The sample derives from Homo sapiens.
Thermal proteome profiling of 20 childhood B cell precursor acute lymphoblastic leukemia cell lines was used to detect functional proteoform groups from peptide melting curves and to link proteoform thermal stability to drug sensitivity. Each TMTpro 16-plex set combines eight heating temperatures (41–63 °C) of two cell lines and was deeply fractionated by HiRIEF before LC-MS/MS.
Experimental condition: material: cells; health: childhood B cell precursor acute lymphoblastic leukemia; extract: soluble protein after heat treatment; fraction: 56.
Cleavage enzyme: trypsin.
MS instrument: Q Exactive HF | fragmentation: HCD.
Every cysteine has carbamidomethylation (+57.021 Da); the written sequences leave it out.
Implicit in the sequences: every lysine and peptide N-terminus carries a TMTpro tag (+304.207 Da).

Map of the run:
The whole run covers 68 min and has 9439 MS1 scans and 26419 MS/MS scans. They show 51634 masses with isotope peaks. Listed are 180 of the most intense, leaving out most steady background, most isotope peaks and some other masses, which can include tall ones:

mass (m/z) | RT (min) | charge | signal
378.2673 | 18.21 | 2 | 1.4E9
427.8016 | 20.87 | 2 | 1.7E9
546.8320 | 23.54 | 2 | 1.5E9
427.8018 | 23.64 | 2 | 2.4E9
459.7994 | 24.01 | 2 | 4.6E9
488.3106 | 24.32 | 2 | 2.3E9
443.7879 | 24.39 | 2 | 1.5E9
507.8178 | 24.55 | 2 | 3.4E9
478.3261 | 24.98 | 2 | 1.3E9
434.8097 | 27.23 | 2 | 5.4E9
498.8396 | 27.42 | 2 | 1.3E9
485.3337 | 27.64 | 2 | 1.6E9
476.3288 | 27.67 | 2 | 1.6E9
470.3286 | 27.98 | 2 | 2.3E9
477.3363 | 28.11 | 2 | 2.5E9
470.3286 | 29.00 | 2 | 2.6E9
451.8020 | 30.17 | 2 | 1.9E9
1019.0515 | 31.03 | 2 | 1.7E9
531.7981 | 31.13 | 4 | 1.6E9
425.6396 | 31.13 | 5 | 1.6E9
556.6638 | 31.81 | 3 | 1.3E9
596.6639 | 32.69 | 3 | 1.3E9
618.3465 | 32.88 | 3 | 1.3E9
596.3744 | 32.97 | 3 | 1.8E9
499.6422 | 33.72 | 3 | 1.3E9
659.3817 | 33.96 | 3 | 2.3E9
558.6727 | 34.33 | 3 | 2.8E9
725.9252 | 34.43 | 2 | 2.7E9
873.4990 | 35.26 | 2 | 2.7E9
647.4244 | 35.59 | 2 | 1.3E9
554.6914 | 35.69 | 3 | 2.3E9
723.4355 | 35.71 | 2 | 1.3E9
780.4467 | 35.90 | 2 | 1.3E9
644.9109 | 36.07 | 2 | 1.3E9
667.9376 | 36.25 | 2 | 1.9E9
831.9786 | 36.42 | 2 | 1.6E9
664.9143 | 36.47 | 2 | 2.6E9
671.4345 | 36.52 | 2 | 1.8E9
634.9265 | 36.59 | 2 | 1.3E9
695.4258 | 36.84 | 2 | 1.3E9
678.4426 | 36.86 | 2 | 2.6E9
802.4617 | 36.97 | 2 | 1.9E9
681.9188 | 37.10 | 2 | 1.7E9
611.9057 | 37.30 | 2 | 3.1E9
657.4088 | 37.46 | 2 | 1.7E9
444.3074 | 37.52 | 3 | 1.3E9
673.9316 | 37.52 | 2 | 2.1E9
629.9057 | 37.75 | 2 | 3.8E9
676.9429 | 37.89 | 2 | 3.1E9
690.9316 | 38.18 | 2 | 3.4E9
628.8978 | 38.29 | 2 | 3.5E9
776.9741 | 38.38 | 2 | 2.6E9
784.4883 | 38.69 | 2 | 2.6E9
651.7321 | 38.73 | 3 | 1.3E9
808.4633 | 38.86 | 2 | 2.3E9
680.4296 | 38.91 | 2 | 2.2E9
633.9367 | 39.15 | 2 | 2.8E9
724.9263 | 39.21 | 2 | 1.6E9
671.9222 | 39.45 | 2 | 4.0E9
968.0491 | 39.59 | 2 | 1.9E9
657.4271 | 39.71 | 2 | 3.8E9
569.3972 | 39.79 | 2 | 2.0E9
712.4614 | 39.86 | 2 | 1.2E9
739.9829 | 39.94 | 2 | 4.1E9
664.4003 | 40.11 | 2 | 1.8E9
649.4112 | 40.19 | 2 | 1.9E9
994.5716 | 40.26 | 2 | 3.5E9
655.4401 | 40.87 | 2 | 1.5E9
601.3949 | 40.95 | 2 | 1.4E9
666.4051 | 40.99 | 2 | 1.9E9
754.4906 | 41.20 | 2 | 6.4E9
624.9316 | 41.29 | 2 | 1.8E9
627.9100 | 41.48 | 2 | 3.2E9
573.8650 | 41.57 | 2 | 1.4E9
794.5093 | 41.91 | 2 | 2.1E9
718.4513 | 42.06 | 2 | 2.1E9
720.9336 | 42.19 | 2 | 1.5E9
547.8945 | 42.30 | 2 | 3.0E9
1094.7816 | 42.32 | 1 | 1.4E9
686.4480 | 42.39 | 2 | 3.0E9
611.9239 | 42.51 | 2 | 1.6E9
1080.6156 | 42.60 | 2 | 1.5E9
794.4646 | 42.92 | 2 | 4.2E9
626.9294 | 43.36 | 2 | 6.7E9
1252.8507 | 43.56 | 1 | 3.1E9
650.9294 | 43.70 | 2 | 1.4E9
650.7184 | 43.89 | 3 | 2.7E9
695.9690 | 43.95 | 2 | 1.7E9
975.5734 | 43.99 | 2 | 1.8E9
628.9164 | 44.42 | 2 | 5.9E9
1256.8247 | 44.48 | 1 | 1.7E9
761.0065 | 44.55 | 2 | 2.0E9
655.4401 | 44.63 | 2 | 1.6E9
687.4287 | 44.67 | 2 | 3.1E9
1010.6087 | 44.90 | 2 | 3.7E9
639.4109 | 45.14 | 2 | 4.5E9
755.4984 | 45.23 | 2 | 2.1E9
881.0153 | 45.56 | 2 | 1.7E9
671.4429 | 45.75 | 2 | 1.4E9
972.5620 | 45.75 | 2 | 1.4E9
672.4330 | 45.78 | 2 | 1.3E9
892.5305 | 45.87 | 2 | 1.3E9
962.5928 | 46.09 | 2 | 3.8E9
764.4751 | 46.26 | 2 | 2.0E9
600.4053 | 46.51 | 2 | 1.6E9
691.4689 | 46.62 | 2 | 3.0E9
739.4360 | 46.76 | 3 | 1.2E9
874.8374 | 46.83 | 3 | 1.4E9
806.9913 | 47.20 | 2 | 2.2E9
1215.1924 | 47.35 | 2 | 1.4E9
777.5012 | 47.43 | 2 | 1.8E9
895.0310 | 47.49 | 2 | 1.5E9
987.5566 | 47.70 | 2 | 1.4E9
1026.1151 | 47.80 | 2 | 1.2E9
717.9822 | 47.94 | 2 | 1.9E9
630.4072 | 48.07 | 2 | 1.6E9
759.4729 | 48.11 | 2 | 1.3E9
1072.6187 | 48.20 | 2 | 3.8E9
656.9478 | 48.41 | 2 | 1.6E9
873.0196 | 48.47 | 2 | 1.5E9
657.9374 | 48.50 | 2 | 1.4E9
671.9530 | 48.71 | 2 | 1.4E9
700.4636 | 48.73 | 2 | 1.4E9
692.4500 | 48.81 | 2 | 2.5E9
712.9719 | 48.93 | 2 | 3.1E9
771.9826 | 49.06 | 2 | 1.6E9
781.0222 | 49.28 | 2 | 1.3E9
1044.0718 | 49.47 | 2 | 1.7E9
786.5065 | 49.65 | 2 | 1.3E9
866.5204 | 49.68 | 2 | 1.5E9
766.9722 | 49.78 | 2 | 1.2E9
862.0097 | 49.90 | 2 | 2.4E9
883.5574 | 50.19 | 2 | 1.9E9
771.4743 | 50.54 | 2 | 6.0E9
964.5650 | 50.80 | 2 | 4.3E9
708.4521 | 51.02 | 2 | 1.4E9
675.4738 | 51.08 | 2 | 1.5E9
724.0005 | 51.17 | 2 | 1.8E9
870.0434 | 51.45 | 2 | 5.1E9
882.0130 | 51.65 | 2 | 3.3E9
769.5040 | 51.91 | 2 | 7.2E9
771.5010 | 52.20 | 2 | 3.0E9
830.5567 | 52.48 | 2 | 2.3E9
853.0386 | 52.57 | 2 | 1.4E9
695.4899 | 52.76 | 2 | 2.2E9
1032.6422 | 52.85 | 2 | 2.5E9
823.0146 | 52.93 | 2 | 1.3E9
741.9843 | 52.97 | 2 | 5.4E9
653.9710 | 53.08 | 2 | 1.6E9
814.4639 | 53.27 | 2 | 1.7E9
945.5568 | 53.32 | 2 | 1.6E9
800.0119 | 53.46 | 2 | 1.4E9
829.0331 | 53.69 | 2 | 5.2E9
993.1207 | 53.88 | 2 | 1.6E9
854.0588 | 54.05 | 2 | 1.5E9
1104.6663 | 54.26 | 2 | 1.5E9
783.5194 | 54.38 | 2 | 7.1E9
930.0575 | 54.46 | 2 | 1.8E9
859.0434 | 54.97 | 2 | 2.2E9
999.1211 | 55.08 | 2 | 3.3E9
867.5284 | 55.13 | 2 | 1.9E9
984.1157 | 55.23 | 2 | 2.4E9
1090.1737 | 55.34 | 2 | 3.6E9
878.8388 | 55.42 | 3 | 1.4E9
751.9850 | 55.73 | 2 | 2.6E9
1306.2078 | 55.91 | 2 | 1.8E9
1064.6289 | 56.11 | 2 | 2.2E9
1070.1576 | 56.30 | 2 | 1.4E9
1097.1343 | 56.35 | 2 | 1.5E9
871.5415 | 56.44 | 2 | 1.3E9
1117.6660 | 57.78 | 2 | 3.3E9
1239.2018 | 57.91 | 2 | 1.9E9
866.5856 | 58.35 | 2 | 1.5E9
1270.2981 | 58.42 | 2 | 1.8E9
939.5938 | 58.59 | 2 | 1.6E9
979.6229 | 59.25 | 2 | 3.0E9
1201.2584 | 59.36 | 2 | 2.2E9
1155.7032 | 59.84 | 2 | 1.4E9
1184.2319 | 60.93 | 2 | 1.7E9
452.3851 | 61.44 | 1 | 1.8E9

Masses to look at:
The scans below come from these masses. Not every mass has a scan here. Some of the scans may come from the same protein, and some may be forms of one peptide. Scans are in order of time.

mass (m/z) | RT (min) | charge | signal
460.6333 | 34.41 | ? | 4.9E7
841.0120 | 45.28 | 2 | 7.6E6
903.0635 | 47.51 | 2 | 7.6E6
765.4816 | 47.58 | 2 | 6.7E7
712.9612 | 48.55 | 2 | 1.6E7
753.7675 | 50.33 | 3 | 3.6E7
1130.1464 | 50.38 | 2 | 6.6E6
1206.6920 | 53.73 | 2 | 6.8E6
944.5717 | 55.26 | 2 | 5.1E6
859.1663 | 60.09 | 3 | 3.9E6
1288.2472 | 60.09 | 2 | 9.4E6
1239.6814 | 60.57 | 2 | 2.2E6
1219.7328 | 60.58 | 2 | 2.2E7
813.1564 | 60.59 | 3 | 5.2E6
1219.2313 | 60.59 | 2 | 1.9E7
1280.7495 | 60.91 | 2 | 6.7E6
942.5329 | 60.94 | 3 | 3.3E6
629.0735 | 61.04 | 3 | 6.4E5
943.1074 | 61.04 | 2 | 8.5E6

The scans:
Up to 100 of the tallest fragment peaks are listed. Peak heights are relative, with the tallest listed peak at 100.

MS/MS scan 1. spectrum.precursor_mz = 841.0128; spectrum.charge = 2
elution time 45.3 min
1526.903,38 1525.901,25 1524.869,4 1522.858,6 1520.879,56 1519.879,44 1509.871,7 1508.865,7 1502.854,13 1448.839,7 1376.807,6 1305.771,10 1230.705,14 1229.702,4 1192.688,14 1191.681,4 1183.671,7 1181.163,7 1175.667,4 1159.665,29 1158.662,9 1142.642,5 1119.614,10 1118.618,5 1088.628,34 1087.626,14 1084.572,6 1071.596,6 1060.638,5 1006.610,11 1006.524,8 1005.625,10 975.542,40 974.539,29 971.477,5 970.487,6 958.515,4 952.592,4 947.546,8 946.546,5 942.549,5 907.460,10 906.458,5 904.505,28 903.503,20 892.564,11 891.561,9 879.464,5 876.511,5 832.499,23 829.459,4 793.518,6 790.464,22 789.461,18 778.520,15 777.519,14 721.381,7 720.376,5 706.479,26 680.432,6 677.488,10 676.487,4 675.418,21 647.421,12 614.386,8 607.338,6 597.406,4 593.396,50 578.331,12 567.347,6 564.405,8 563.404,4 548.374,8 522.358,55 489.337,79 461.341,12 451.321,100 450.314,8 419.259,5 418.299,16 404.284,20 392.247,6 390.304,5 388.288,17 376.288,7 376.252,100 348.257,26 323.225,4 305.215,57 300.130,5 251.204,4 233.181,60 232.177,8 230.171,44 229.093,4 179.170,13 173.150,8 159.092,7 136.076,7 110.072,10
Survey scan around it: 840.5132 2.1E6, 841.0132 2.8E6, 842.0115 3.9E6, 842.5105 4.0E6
Fragment ions:
451.321 y1
522.358 y2
593.396 y3
706.479 y4
777.519 y5
891.561 y6
1191.681 y8
376.252 b1
489.337 b2
675.418 b3
789.461 b4
903.503 b5
974.539 b6
1087.626 b7
1158.662 b8
1229.702 b9
348.257 a1
461.341 a2
647.421 a3
946.546 a6
300.130 internal NNA
159.092 immonium W
305.215 tag ion
778.520 y5 13C
790.464 b4 13C
892.564 y6 13C
904.505 b5 13C
947.546 a6 13C
975.542 b6 13C
1088.628 b7 13C
1159.665 b8 13C
1192.688 y8 13C
1230.705 b9 13C
Sequence: ALWNNALAAK via the M+1 peak
Conf.: 99%
Alternative assignments: none found

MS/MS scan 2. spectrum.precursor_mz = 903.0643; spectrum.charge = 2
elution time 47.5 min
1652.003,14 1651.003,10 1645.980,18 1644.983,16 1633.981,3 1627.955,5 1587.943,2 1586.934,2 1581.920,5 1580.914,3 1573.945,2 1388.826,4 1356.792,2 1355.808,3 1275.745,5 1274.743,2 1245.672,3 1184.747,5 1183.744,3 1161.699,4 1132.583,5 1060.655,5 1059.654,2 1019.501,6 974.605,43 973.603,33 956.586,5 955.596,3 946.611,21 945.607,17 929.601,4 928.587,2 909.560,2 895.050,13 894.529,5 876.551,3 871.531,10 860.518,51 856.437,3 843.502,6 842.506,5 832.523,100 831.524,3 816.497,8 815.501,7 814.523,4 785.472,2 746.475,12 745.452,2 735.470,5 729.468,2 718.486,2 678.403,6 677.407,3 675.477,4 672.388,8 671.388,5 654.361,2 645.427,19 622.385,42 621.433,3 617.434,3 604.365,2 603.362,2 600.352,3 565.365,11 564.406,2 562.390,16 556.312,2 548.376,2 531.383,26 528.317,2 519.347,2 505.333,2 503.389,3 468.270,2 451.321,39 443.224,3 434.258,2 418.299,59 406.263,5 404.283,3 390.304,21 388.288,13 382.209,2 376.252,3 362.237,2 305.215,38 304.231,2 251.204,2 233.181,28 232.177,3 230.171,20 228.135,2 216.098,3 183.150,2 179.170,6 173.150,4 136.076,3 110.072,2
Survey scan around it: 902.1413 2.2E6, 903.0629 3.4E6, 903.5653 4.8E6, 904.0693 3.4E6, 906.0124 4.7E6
Fragment ions:
451.321 y1
565.365 y2
622.385 y3
735.470 y4
832.523 y5
945.607 y6
1059.654 y7
1274.743 y9
418.299 b1
531.383 b2
645.427 b3
746.475 b4
860.518 b5
973.603 b6
1183.744 b8
815.501 y5-NH3
928.587 y6-NH3
842.506 b5-H2O
955.596 b6-H2O
390.304 a1
503.389 a2
617.434 a3
216.098 internal NT
228.135 internal LN
382.209 internal PIGN
443.224 internal LNTN
305.215 tag ion
Sequence: LLNTNIPIGNK
Conf.: 99%
Alternative assignments: none found

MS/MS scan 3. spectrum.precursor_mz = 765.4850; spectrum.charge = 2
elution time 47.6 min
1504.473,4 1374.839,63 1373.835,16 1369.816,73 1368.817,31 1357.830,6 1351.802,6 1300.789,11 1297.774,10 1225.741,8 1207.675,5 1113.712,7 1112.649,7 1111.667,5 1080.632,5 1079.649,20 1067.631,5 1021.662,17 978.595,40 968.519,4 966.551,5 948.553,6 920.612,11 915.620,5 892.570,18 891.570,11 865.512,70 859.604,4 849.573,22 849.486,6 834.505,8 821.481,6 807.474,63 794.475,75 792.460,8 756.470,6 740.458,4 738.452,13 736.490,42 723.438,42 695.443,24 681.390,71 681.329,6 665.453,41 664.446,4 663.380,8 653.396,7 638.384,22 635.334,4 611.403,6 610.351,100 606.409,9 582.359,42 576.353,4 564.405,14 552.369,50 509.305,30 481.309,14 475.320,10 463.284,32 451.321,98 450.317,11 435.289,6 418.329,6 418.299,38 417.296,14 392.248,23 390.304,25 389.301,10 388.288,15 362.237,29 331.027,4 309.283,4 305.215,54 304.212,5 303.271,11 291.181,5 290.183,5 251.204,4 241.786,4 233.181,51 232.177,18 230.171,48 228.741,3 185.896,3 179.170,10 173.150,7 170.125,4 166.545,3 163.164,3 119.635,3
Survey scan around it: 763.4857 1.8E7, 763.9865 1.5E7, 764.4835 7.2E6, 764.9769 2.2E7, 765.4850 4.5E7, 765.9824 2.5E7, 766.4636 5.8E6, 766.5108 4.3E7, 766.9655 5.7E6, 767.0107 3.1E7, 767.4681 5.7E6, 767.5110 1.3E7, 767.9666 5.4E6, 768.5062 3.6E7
Fragment ions:
451.321 y1
552.369 y2
665.453 y3
736.490 y4
849.573 y5
920.612 y6
1021.662 y7
362.237 b1
509.305 b2
610.351 b3
681.390 b4
794.475 b5
865.512 b6
978.595 b7
1079.649 b8
576.353 y8-NH3 2+
663.380 b4-H2O
481.309 a2
582.359 a3
653.396 a4
756.470 prec-H2O 2+
305.215 tag ion
Sequence: GFTALALTK
Conf.: 99%
Alternative assignments: none found

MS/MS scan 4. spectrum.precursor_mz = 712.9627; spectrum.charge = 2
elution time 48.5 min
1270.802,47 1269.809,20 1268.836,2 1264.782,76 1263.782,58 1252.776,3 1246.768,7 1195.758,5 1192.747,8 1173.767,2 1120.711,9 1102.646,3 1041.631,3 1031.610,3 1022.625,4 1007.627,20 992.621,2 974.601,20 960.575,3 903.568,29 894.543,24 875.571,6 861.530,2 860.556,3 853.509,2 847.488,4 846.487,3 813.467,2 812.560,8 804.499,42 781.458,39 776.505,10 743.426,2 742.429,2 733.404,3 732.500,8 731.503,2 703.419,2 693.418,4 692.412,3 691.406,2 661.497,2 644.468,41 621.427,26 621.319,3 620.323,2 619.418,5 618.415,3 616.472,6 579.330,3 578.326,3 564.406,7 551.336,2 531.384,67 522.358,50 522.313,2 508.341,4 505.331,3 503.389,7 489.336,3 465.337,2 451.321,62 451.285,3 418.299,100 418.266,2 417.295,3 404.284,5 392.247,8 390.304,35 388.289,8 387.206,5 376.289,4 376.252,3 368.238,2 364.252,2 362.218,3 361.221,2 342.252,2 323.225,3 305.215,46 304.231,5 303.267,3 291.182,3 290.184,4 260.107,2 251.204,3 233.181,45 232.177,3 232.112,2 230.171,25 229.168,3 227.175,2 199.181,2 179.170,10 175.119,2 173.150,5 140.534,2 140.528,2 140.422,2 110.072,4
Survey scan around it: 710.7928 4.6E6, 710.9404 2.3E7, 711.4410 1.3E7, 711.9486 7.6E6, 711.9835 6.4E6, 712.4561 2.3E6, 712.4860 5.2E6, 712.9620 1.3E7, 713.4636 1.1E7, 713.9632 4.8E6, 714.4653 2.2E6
Fragment ions:
451.321 y1
522.358 y2
621.427 y3
781.458 y4
894.543 y5
1007.627 y6
418.299 b1
531.384 b2
644.468 b3
804.499 b4
903.568 b5
974.601 b6
505.331 y2-NH3
390.304 a1
503.389 a2
616.472 a3
776.505 a4
875.571 a5
199.181 internal LL-CO
227.175 internal LL
232.112 internal CV-CO
260.107 internal CV
387.206 internal LLC
305.215 tag ion
Sequence: LLLCVAK
Conf.: 99%
Alternative assignments: none found

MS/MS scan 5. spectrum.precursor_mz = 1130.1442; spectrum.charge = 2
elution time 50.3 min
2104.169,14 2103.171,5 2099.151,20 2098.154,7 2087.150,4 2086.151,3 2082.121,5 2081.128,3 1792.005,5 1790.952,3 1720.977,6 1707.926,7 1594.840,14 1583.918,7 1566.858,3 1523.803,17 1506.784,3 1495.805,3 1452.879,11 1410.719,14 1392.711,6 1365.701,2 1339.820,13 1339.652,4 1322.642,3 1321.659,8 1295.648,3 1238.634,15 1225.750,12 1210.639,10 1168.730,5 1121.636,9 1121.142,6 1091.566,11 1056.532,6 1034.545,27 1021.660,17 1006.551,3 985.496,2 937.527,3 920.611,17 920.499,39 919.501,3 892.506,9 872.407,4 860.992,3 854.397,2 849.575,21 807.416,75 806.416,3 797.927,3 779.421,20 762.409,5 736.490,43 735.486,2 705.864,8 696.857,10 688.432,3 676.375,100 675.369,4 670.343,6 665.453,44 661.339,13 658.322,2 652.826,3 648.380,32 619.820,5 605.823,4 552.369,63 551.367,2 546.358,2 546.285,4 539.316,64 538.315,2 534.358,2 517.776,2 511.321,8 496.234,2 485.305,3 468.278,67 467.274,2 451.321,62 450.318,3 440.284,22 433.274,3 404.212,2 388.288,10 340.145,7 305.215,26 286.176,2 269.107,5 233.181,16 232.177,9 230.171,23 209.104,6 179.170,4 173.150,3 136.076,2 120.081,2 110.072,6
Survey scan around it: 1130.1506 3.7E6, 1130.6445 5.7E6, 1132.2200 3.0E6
Relative to scan 3, the neutral mass is about 729.32 Da heavier. Recurring here: scan 3's y1, y2, y3, y4, y5, y6 and y7. Shifted by that mass: that scan's b1 to 1091.566 (b7 here), b2 to 1238.634 (b8 here), b4 to 1410.719 (b10 here), b5 to 1523.803 (b11 here), b6 to 1594.840 (b12 here).
Fragment ions:
451.321 y1
552.369 y2
665.453 y3
736.490 y4
849.575 y5
920.611 y6
1021.660 y7
1168.730 y8
1225.750 y9
1452.879 y11
1583.918 y12
1720.977 y13
860.992 y13 2+
1792.005 y14
468.278 b1
539.316 b2
676.375 b3
807.416 b4
920.499 b5
1034.545 b6
1091.566 b7
546.285 b7 2+
1238.634 b8
619.820 b8 2+
670.343 b9 2+
1410.719 b10
705.864 b10 2+
1523.803 b11
762.409 b11 2+
1594.840 b12
797.927 b12 2+
1707.926 b13
534.358 y2-H2O
1321.659 b9-H2O
661.339 b9-H2O 2+
1392.711 b10-H2O
696.857 b10-H2O 2+
1506.784 b11-NH3
1790.952 b14-H2O
440.284 a1
511.321 a2
648.380 a3
779.421 a4
892.506 a5
1006.551 a6
1210.639 a8
1495.805 a11
1121.142 prec-H2O 2+
1121.636 prec-NH3 2+
209.104 internal AH
269.107 internal HM
286.176 internal TAL
340.145 internal AHM
496.234 internal HMIN
110.072 immonium H
120.081 immonium F
136.076 immonium Y
305.215 tag ion
Sequence: YAHMINGFTALALTK
Conf.: 99%
Alternative assignments: none found

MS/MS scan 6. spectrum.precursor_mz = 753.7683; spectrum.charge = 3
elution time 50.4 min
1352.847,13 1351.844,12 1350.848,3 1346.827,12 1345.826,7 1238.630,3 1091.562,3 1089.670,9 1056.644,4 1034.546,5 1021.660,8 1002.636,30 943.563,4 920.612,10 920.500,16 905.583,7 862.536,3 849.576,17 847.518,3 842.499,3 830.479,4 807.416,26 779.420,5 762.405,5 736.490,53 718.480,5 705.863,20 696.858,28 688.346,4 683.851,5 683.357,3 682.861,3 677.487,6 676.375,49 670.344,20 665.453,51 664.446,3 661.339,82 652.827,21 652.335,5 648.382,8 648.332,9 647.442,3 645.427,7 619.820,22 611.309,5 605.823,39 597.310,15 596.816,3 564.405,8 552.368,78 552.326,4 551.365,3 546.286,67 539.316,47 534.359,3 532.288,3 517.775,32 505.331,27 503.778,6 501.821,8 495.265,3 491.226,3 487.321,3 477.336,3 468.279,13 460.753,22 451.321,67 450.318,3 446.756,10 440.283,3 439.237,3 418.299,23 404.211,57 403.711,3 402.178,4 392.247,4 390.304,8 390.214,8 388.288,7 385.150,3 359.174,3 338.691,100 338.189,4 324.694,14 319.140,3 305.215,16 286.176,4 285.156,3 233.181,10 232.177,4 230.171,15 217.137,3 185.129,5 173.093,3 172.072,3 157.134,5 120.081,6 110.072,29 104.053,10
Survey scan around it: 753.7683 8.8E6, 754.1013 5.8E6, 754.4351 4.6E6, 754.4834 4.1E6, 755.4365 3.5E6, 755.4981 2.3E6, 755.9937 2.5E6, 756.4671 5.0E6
Same neutral mass as scan 5, at another charge and at about the same time. Recurring here: that scan's b11 2+, y1, y2, y3, y4, y5, y6 and y7.
Fragment ions:
451.321 y1
552.368 y2
665.453 y3
736.490 y4
849.576 y5
920.612 y6
1021.660 y7
468.279 b1
539.316 b2
676.375 b3
338.691 b3 2+
807.416 b4
404.211 b4 2+
920.500 b5
460.753 b5 2+
1034.546 b6
517.775 b6 2+
1091.562 b7
546.286 b7 2+
1238.630 b8
619.820 b8 2+
670.344 b9 2+
705.863 b10 2+
762.405 b11 2+
534.359 y2-H2O
647.442 y3-H2O
718.480 y4-H2O
611.309 b8-NH3 2+
661.339 b9-H2O 2+
696.858 b10-H2O 2+
440.283 a1
648.382 a3
779.420 a4
157.134 internal AL-CO
172.072 internal NG
173.093 internal TA
185.129 internal AL
285.156 internal ING
286.176 internal TAL
319.140 internal NGF
359.174 internal MIN
104.053 immonium M
110.072 immonium H
120.081 immonium F
305.215 tag ion
Sequence: YAHMINGFTALALTK
Conf.: 99%
Alternative assignments: none found

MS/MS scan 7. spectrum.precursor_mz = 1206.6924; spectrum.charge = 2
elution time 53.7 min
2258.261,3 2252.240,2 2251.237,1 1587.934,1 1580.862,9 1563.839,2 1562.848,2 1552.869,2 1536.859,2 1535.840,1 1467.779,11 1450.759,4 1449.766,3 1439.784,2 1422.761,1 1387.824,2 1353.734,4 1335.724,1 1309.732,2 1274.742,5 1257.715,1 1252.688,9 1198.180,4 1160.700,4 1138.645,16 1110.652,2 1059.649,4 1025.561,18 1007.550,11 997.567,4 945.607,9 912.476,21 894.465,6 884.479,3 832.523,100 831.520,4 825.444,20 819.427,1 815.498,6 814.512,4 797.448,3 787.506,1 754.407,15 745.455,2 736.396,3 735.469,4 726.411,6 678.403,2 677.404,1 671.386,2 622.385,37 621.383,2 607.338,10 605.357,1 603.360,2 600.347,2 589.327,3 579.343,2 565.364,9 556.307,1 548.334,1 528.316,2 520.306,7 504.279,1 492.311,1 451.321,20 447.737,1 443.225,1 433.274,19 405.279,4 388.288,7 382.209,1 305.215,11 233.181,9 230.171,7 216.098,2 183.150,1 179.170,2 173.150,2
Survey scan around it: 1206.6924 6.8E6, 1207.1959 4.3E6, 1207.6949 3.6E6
Against scan 2, this peptide measures about 607.26 Da heavier. Shared peaks include scan 2's y1, y2, y3, y4, y5, y6, y7 and y9. Moved by the same mass: scan 2's b1 to 1025.561 (b7 here), b2 to 1138.645 (b8 here), b3 to 1252.688 (b9 here), b4 to 1353.734 (b10 here), b5 to 1467.779 (b11 here).
Fragment ions:
451.321 y1
565.364 y2
622.385 y3
735.469 y4
832.523 y5
945.607 y6
1059.649 y7
1160.700 y8
1274.742 y9
1387.824 y10
1587.934 y12
433.274 b1
520.306 b2
607.338 b3
754.407 b4
825.444 b5
912.476 b6
1025.561 b7
1138.645 b8
1252.688 b9
1353.734 b10
1467.779 b11
1580.862 b12
548.334 y2-NH3
605.357 y3-NH3
815.498 y5-NH3
1257.715 y9-NH3
589.327 b3-H2O
736.396 b4-H2O
894.465 b6-H2O
1007.550 b7-H2O
1335.724 b10-H2O
1449.766 b11-H2O
1450.759 b11-NH3
1562.848 b12-H2O
1563.839 b12-NH3
405.279 a1
492.311 a2
579.343 a3
726.411 a4
797.448 a5
884.479 a6
997.567 a7
1110.652 a8
1439.784 a11
1552.869 a12
1198.180 prec-NH3 2+
216.098 internal NT
382.209 internal PIGN
443.225 internal LNTN
305.215 tag ion
Sequence: QSSFASLLNTNIPIGNK
Conf.: 99%
Alternative assignments: none found

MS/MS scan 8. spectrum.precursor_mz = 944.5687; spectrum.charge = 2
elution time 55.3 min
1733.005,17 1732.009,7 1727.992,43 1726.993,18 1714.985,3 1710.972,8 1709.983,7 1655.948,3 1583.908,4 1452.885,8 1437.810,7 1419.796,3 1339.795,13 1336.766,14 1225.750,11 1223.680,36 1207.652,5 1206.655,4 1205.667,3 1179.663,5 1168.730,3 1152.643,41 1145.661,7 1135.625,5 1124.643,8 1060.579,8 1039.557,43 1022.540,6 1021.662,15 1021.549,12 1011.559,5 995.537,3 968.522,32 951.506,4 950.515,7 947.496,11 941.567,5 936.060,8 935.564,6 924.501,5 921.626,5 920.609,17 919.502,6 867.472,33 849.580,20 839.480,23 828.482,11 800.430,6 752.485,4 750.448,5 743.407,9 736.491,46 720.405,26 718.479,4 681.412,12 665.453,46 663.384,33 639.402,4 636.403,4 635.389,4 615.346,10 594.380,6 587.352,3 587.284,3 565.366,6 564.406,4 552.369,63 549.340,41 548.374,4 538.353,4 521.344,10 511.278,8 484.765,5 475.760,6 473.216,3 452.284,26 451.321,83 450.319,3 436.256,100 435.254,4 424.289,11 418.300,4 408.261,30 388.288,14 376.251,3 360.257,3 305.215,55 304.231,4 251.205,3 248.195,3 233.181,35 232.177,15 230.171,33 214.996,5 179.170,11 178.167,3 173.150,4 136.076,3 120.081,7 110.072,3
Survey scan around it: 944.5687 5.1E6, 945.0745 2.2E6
Compared with scan 3, this peptide measures about 358.17 Da heavier. Shared peaks include scan 3's y1, y2, y3, y4, y5, y6 and y7. Moved by the same mass: that scan's b1 to 720.405 (b4 here), b2 to 867.472 (b5 here), b3 to 968.522 (b6 here), b4 to 1039.557 (b7 here), b5 to 1152.643 (b8 here).
Fragment ions:
451.321 y1
552.369 y2
665.453 y3
736.491 y4
849.580 y5
920.609 y6
1021.662 y7
1168.730 y8
1225.750 y9
1339.795 y10
1452.885 y11
436.256 b1
549.340 b2
663.384 b3
720.405 b4
867.472 b5
968.522 b6
1039.557 b7
1152.643 b8
1223.680 b9
1336.766 b10
1437.810 b11
718.479 y4-H2O
950.515 b6-H2O
1021.549 b7-H2O
1022.540 b7-NH3
1135.625 b8-NH3
1205.667 b9-H2O
1206.655 b9-NH3
1419.796 b11-H2O
408.261 a1
521.344 a2
635.389 a3
839.480 a5
1011.559 a7
1124.643 a8
935.564 prec-H2O 2+
936.060 prec-NH3 2+
120.081 immonium F
305.215 tag ion
1207.652 b9-NH3 13C
Sequence: MINGFTALALTK
Conf.: 99%
Alternative assignments: none found

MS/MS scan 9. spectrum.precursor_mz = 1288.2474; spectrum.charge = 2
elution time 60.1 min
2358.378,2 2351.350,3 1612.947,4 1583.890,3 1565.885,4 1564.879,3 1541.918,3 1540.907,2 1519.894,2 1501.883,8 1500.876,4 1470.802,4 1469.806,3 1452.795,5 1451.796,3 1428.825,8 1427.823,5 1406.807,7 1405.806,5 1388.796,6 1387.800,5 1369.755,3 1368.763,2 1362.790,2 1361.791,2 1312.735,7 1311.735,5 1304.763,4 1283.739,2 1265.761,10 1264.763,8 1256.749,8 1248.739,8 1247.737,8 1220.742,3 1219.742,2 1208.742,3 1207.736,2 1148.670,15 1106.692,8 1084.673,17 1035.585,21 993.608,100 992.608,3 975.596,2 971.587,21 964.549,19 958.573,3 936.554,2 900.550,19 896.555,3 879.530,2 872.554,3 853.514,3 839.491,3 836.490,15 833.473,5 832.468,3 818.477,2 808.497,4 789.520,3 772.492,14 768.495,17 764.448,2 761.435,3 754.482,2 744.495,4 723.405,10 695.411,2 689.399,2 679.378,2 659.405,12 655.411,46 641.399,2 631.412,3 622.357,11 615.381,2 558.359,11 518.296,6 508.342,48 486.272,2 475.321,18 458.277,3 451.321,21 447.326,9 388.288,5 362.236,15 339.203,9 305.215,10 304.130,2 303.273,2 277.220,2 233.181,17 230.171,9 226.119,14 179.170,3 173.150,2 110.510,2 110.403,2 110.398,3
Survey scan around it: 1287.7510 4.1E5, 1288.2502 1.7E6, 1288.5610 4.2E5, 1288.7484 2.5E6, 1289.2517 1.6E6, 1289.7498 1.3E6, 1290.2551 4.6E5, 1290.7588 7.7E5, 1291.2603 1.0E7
Fragment ions:
451.321 y1
508.342 y2
655.411 y3
768.495 y4
896.555 y5
993.608 y6
1106.692 y7
1207.736 y8
1264.763 y9
1427.823 y10
1540.907 y11
362.236 b1
475.321 b2
622.357 b3
723.405 b4
836.490 b5
964.549 b6
1035.585 b7
1148.670 b8
1311.735 b9
1368.763 b10
1469.806 b11
879.530 y5-NH3
1247.737 y9-NH3
558.359 b3-CH4SO
659.405 b4-CH4SO
772.492 b5-CH4SO
818.477 b5-H2O
900.550 b6-CH4SO
971.587 b7-CH4SO
1084.673 b8-CH4SO
1304.763 b10-CH4SO
1405.806 b11-CH4SO
1451.796 b11-H2O
1564.879 b12-H2O
447.326 a2
695.411 a4
808.497 a5
936.554 a6
1283.739 a9
226.119 internal PQ
339.203 internal IPQ
486.272 internal PQIF
305.215 tag ion
1208.742 y8 13C
1248.739 y9-NH3 13C
1265.761 y9 13C
1312.735 b9 13C
1369.755 b10 13C
1406.807 b11-CH4SO 13C
1428.825 y10 13C
1452.795 b11-H2O 13C
1470.802 b11 13C
1541.918 y11 13C
1565.885 b12-H2O 13C
Sequence: GLM[Oxidation]TLQALYGTIPQIFGK
Conf.: 99%
Alternative assignments: none found

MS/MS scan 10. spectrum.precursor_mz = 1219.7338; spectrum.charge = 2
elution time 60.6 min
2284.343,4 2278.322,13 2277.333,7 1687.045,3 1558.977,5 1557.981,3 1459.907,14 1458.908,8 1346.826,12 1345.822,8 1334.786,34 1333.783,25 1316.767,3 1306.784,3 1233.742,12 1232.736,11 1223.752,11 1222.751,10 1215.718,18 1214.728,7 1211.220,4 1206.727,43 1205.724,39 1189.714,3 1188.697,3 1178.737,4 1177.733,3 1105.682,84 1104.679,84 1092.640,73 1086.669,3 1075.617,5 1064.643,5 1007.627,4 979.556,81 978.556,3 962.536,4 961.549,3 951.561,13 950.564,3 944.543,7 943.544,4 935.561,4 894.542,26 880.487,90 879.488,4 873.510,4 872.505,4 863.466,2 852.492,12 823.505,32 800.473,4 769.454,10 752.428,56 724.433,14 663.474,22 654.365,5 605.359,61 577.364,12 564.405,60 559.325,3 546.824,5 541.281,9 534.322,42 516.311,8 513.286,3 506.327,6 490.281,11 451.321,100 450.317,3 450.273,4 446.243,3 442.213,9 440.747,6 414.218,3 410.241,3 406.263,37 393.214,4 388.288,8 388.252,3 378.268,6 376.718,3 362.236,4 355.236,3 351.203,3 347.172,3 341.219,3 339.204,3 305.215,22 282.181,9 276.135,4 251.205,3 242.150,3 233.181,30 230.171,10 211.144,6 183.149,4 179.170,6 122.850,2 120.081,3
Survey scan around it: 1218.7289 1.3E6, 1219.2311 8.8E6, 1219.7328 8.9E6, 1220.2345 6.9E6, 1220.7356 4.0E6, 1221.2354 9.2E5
Fragment ions:
451.321 y1
564.405 y2
663.474 y3
823.505 y4
894.542 y5
1007.627 y6
1104.679 y7
1232.736 y8
1345.822 y9
1458.908 y10
1557.981 y11
406.263 b1
534.322 b2
605.359 b3
752.428 b4
880.487 b5
979.556 b6
1092.640 b7
1205.724 b8
1333.783 b9
1215.718 y8-NH3
516.311 b2-H2O
863.466 b5-NH3
961.549 b6-H2O
962.536 b6-NH3
1075.617 b7-NH3
1188.697 b8-NH3
1316.767 b9-NH3
378.268 a1
506.327 a2
577.364 a3
724.433 a4
852.492 a5
951.561 a6
1064.643 a7
1177.733 a8
183.149 internal PL-CO
211.144 internal PL
242.150 internal LQ
276.135 internal FQ
282.181 internal PLA
339.204 internal LQP
341.219 internal QVL
347.172 internal QAF
355.236 internal LLQ
410.241 internal QPLA
442.213 internal PLAC
446.243 internal AFQV
541.281 internal PLACV
654.365 internal PLACVL
120.081 immonium F
305.215 tag ion
1105.682 y7 13C
1178.737 a8 13C
1206.727 b8 13C
1233.742 y8 13C
1334.786 b9 13C
1346.826 y9 13C
1459.907 y10 13C
1558.977 y11 13C
Sequence: TQAFQVLLQPLACVLK via the M+1 peak
Conf.: 99%
Alternative assignments: none found

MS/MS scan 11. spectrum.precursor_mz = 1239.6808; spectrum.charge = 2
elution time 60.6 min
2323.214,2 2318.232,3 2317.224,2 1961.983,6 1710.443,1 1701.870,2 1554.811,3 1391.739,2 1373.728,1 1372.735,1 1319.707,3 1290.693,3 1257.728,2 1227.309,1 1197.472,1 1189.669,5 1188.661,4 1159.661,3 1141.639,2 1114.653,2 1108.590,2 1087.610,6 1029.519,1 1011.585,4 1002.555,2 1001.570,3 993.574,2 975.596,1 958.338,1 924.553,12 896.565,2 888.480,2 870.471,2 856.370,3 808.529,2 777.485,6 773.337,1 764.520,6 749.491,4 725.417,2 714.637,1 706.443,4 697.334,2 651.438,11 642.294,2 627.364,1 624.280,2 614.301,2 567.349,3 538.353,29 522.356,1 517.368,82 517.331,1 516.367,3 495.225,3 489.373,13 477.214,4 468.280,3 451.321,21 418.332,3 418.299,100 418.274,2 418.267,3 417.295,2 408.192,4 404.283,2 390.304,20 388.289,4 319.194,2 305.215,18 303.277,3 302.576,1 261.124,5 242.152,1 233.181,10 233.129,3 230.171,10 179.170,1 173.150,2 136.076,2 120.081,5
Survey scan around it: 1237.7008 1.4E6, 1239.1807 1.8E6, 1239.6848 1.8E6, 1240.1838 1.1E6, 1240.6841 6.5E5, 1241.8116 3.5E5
Fragment ions:
451.321 y1
538.353 y2
651.438 y3
764.520 y4
1087.610 y6
1188.661 y7
1319.707 y8
418.299 b1
517.368 b2
777.485 b4
924.553 b5
1011.585 b6
993.574 b6-H2O
1372.735 b9-H2O
390.304 a1
489.373 a2
749.491 a4
896.565 a5
233.129 internal PY-CO
261.124 internal PY
408.192 internal PYF
495.225 internal PYFS
642.294 internal PYFSF
773.337 internal PYFSFM
120.081 immonium F
136.076 immonium Y
305.215 tag ion
1189.669 y7 13C
1373.728 b9-H2O 13C
Sequence: LVPYFSFMTYCLISK via the M+1 peak
Conf.: 99%
Alternative assignments: none found

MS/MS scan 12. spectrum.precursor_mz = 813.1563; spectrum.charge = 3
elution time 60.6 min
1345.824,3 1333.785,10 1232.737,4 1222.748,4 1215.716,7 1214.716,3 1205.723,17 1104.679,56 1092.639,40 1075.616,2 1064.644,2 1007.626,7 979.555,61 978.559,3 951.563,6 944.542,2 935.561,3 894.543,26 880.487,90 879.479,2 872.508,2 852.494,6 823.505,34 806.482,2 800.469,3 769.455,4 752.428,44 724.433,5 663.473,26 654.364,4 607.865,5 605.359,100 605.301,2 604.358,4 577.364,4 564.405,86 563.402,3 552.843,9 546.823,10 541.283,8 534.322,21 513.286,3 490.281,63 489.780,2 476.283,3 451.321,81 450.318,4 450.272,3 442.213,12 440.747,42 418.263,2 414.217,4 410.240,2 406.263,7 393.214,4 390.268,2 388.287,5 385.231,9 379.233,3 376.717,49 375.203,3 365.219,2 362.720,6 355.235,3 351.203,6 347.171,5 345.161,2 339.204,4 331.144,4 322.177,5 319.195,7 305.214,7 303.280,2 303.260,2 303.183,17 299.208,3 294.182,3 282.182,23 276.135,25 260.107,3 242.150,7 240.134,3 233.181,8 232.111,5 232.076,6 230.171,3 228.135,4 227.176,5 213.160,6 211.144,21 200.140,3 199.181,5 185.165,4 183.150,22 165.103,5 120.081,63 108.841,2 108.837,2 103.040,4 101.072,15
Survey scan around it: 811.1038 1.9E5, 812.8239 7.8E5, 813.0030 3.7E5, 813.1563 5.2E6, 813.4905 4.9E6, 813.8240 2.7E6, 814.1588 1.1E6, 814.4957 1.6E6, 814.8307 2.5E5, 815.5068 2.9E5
Fragment ions:
451.321 y1
564.405 y2
663.473 y3
823.505 y4
894.543 y5
1007.626 y6
1104.679 y7
552.843 y7 2+
1232.737 y8
1345.824 y9
406.263 b1
534.322 b2
605.359 b3
752.428 b4
880.487 b5
979.555 b6
1092.639 b7
1205.723 b8
1333.785 b9
806.482 y4-NH3
1215.716 y8-NH3
1075.616 b7-NH3
577.364 a3
724.433 a4
852.494 a5
951.563 a6
1064.644 a7
183.150 internal PL-CO
185.165 internal VL-CO
199.181 internal LL-CO
200.140 internal QV-CO
211.144 internal PL
213.160 internal VL
227.176 internal LL
228.135 internal QV
232.076 internal AC
232.111 internal CV-CO
242.150 internal LQ
260.107 internal CV
276.135 internal FQ
282.182 internal PLA
331.144 internal ACV
339.204 internal LQP
345.161 internal LAC
347.171 internal QAF
355.235 internal LLQ
375.203 internal FQV
410.240 internal QPLA
442.213 internal PLAC
541.283 internal PLACV
654.364 internal PLACVL
101.072 immonium Q
120.081 immonium F
305.214 tag ion
Sequence: TQAFQVLLQPLACVLK
Conf.: 99%
Alternative assignments: none found

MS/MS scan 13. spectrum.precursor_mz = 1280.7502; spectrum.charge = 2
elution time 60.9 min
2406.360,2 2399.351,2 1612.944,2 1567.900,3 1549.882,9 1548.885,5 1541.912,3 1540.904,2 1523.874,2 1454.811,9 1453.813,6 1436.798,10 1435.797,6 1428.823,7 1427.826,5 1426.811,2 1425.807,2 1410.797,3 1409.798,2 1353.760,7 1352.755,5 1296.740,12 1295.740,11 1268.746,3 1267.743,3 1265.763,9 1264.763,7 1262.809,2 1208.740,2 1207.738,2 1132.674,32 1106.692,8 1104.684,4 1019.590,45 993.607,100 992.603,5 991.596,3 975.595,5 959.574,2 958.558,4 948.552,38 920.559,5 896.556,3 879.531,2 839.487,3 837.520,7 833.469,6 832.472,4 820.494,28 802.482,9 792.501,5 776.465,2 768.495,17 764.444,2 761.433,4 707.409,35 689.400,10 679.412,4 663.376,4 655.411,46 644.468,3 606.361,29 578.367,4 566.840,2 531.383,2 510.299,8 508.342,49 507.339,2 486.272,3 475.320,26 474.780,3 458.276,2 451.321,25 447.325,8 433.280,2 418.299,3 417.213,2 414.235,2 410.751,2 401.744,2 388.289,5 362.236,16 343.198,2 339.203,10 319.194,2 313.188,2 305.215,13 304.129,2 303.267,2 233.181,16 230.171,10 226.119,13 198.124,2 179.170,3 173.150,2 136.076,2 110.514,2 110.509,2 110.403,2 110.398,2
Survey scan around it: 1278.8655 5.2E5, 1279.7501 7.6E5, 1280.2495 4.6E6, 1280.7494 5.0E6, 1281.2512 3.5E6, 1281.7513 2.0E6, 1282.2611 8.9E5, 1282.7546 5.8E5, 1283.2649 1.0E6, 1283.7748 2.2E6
Fragment ions:
451.321 y1
508.342 y2
655.411 y3
768.495 y4
896.556 y5
993.607 y6
1106.692 y7
1207.738 y8
1264.763 y9
1427.826 y10
1540.904 y11
362.236 b1
475.320 b2
606.361 b3
707.409 b4
820.494 b5
948.552 b6
1019.590 b7
1132.674 b8
1295.740 b9
1352.755 b10
1453.813 b11
879.531 y5-NH3
1410.797 y10-NH3
1523.874 y11-NH3
689.400 b4-H2O
802.482 b5-H2O
1435.797 b11-H2O
1548.885 b12-H2O
447.325 a2
578.367 a3
679.412 a4
792.501 a5
920.559 a6
991.596 a7
1104.684 a8
1267.743 a9
1425.807 a11
198.124 internal PQ-CO
226.119 internal PQ
313.188 internal LQA
339.203 internal IPQ
343.198 internal TLQ
414.235 internal TLQA
486.272 internal PQIF
136.076 immonium Y
305.215 tag ion
992.603 a7 13C
1208.740 y8 13C
1265.763 y9 13C
1268.746 a9 13C
1296.740 b9 13C
1353.760 b10 13C
1426.811 a11 13C
1428.823 y10 13C
1436.798 b11-H2O 13C
1454.811 b11 13C
1541.912 y11 13C
1549.882 b12-H2O 13C
Sequence: GLMTLQALYGTIPQIFGK via the M+1 peak
Conf.: 99%
Alternative assignments: none found

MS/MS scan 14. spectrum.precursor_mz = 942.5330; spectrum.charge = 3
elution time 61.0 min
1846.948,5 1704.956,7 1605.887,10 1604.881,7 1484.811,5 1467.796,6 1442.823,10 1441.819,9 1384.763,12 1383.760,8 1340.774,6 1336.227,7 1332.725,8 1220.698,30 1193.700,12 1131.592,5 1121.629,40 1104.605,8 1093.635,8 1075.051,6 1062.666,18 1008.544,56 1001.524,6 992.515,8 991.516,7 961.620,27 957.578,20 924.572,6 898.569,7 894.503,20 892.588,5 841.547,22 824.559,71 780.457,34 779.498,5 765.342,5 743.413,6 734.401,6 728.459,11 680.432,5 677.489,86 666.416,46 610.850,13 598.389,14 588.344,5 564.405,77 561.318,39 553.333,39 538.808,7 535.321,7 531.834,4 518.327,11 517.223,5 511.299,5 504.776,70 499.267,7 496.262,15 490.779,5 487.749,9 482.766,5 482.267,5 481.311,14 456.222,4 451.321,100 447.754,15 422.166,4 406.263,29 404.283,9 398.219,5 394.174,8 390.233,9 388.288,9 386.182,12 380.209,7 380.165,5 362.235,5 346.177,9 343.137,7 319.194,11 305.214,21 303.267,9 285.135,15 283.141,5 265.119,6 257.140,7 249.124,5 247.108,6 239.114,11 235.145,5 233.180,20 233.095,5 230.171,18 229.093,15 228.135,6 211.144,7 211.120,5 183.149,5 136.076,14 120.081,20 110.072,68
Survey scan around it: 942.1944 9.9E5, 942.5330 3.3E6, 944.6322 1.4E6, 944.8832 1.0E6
Fragment ions:
451.321 y1
564.405 y2
677.489 y3
824.559 y4
961.620 y5
481.311 y5 2+
1062.666 y6
531.834 y6 2+
1193.700 y7
1340.774 y8
1441.819 y9
1604.881 y10
406.263 b1
553.333 b2
666.416 b3
780.457 b4
894.503 b5
1008.544 b6
1121.629 b7
1220.698 b8
1383.760 b9
1484.811 b10
535.321 b2-H2O
991.516 b6-NH3
1104.605 b7-NH3
1846.948 b13-NH3
1093.635 a7
211.120 internal TH-CO
228.135 internal LN
229.093 internal NN
233.095 internal MT
239.114 internal TH
247.108 internal YT-H2O
249.124 internal TF
257.140 internal HF-CO
265.119 internal YT
285.135 internal HF
343.137 internal NNN
380.165 internal TFM
386.182 internal THF
398.219 internal HFL
456.222 internal LNNN
499.267 internal THFL
517.223 internal FMTH
110.072 immonium H
120.081 immonium F
136.076 immonium Y
305.214 tag ion
992.515 b6-NH3 13C
1384.763 b9 13C
1442.823 y9 13C
1605.887 y10 13C
Sequence: TFLNNNIVYTFMTHFLLK via the M+1 peak
Conf.: 99%
Alternative assignments: none found

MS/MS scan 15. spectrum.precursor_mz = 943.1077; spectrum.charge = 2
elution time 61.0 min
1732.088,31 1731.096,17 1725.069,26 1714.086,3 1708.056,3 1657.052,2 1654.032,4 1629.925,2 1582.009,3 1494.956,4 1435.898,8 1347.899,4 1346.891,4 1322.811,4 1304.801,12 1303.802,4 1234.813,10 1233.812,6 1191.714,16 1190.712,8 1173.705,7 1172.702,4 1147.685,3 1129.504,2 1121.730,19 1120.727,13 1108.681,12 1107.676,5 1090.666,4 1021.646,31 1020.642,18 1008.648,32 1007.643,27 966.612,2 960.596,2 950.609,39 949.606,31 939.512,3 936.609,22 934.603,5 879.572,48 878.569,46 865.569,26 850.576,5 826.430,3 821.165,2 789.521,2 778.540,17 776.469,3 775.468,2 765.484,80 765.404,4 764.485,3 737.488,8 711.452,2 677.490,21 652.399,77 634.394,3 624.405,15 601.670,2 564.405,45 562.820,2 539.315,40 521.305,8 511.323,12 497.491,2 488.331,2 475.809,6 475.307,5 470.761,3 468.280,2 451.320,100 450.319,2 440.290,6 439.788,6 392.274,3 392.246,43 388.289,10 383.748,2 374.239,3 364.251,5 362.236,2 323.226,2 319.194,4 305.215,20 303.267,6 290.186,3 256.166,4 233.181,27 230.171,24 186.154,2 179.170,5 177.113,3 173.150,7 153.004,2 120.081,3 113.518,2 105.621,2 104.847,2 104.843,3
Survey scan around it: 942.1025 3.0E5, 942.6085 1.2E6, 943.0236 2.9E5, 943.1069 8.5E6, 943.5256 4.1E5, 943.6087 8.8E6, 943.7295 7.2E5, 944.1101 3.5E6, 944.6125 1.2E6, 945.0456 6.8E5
Fragment ions:
451.320 y1
564.405 y2
677.490 y3
778.540 y4
865.569 y5
936.609 y6
1007.643 y7
1120.727 y8
1233.812 y9
1346.891 y10
392.246 b1
539.315 b2
652.399 b3
765.484 b4
878.569 b5
949.606 b6
1020.642 b7
1107.676 b8
521.305 b2-H2O
634.394 b3-H2O
1190.712 b9-H2O
1303.802 b10-H2O
364.251 a1
511.323 a2
624.405 a3
737.488 a4
850.576 a5
256.166 internal LAA
120.081 immonium F
305.215 tag ion
879.572 b5 13C
1008.648 y7 13C
1347.899 y10 13C
Sequence: SFLLLAASTLLK
Conf.: 99%
Alternative assignments: none found

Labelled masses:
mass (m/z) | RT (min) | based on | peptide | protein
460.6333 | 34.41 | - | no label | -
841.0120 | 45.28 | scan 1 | ALWNNALAAK via the M+1 peak | USP34
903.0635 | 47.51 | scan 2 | LLNTNIPIGNK | USP34
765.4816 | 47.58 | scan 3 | GFTALALTK | ADSS2 (or a close relative)
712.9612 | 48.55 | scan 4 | LLLCVAK | USP34
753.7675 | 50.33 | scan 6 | YAHMINGFTALALTK | ADSS2
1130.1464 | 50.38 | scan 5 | YAHMINGFTALALTK | ADSS2
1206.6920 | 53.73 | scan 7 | QSSFASLLNTNIPIGNK | USP34
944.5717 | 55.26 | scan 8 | MINGFTALALTK | ADSS2
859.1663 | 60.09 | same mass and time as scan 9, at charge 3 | GLM[Oxidation]TLQALYGTIPQIFGK | VPS33A
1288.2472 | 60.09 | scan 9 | GLM[Oxidation]TLQALYGTIPQIFGK | VPS33A
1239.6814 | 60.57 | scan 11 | LVPYFSFMTYCLISK via the M+1 peak | USP34
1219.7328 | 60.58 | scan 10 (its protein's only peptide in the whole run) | TQAFQVLLQPLACVLK via the M+1 peak | BRAT1 (rests on one peptide)
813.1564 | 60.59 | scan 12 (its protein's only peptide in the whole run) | TQAFQVLLQPLACVLK | BRAT1 (rests on one peptide)
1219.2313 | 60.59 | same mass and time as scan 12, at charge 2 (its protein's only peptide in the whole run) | TQAFQVLLQPLACVLK | BRAT1 (rests on one peptide)
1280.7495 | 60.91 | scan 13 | GLMTLQALYGTIPQIFGK via the M+1 peak | VPS33A
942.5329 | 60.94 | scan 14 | TFLNNNIVYTFMTHFLLK via the M+1 peak | USP34
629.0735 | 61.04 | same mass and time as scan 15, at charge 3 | SFLLLAASTLLK | USP34
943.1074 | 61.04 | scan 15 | SFLLLAASTLLK | USP34

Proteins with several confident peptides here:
- Scans 1, 2, 4, 7, 11, 14 and 15: 7 peptides of Ubiquitin carboxyl-terminal hydrolase 34 (USP34, Q70CQ2). These scans cover residues 157-163, 470-479, 485-501, 1694-1705, 2752-2766 and 3226-3243 of its 3546 residues.
- Scans 3, 5, 6 and 8: 3 peptides of Adenylosuccinate synthetase isozyme 2 (ADSS2, P30520). These scans cover residues 348-362 of its 456 residues. 1 of the peptides could also come from a close relative.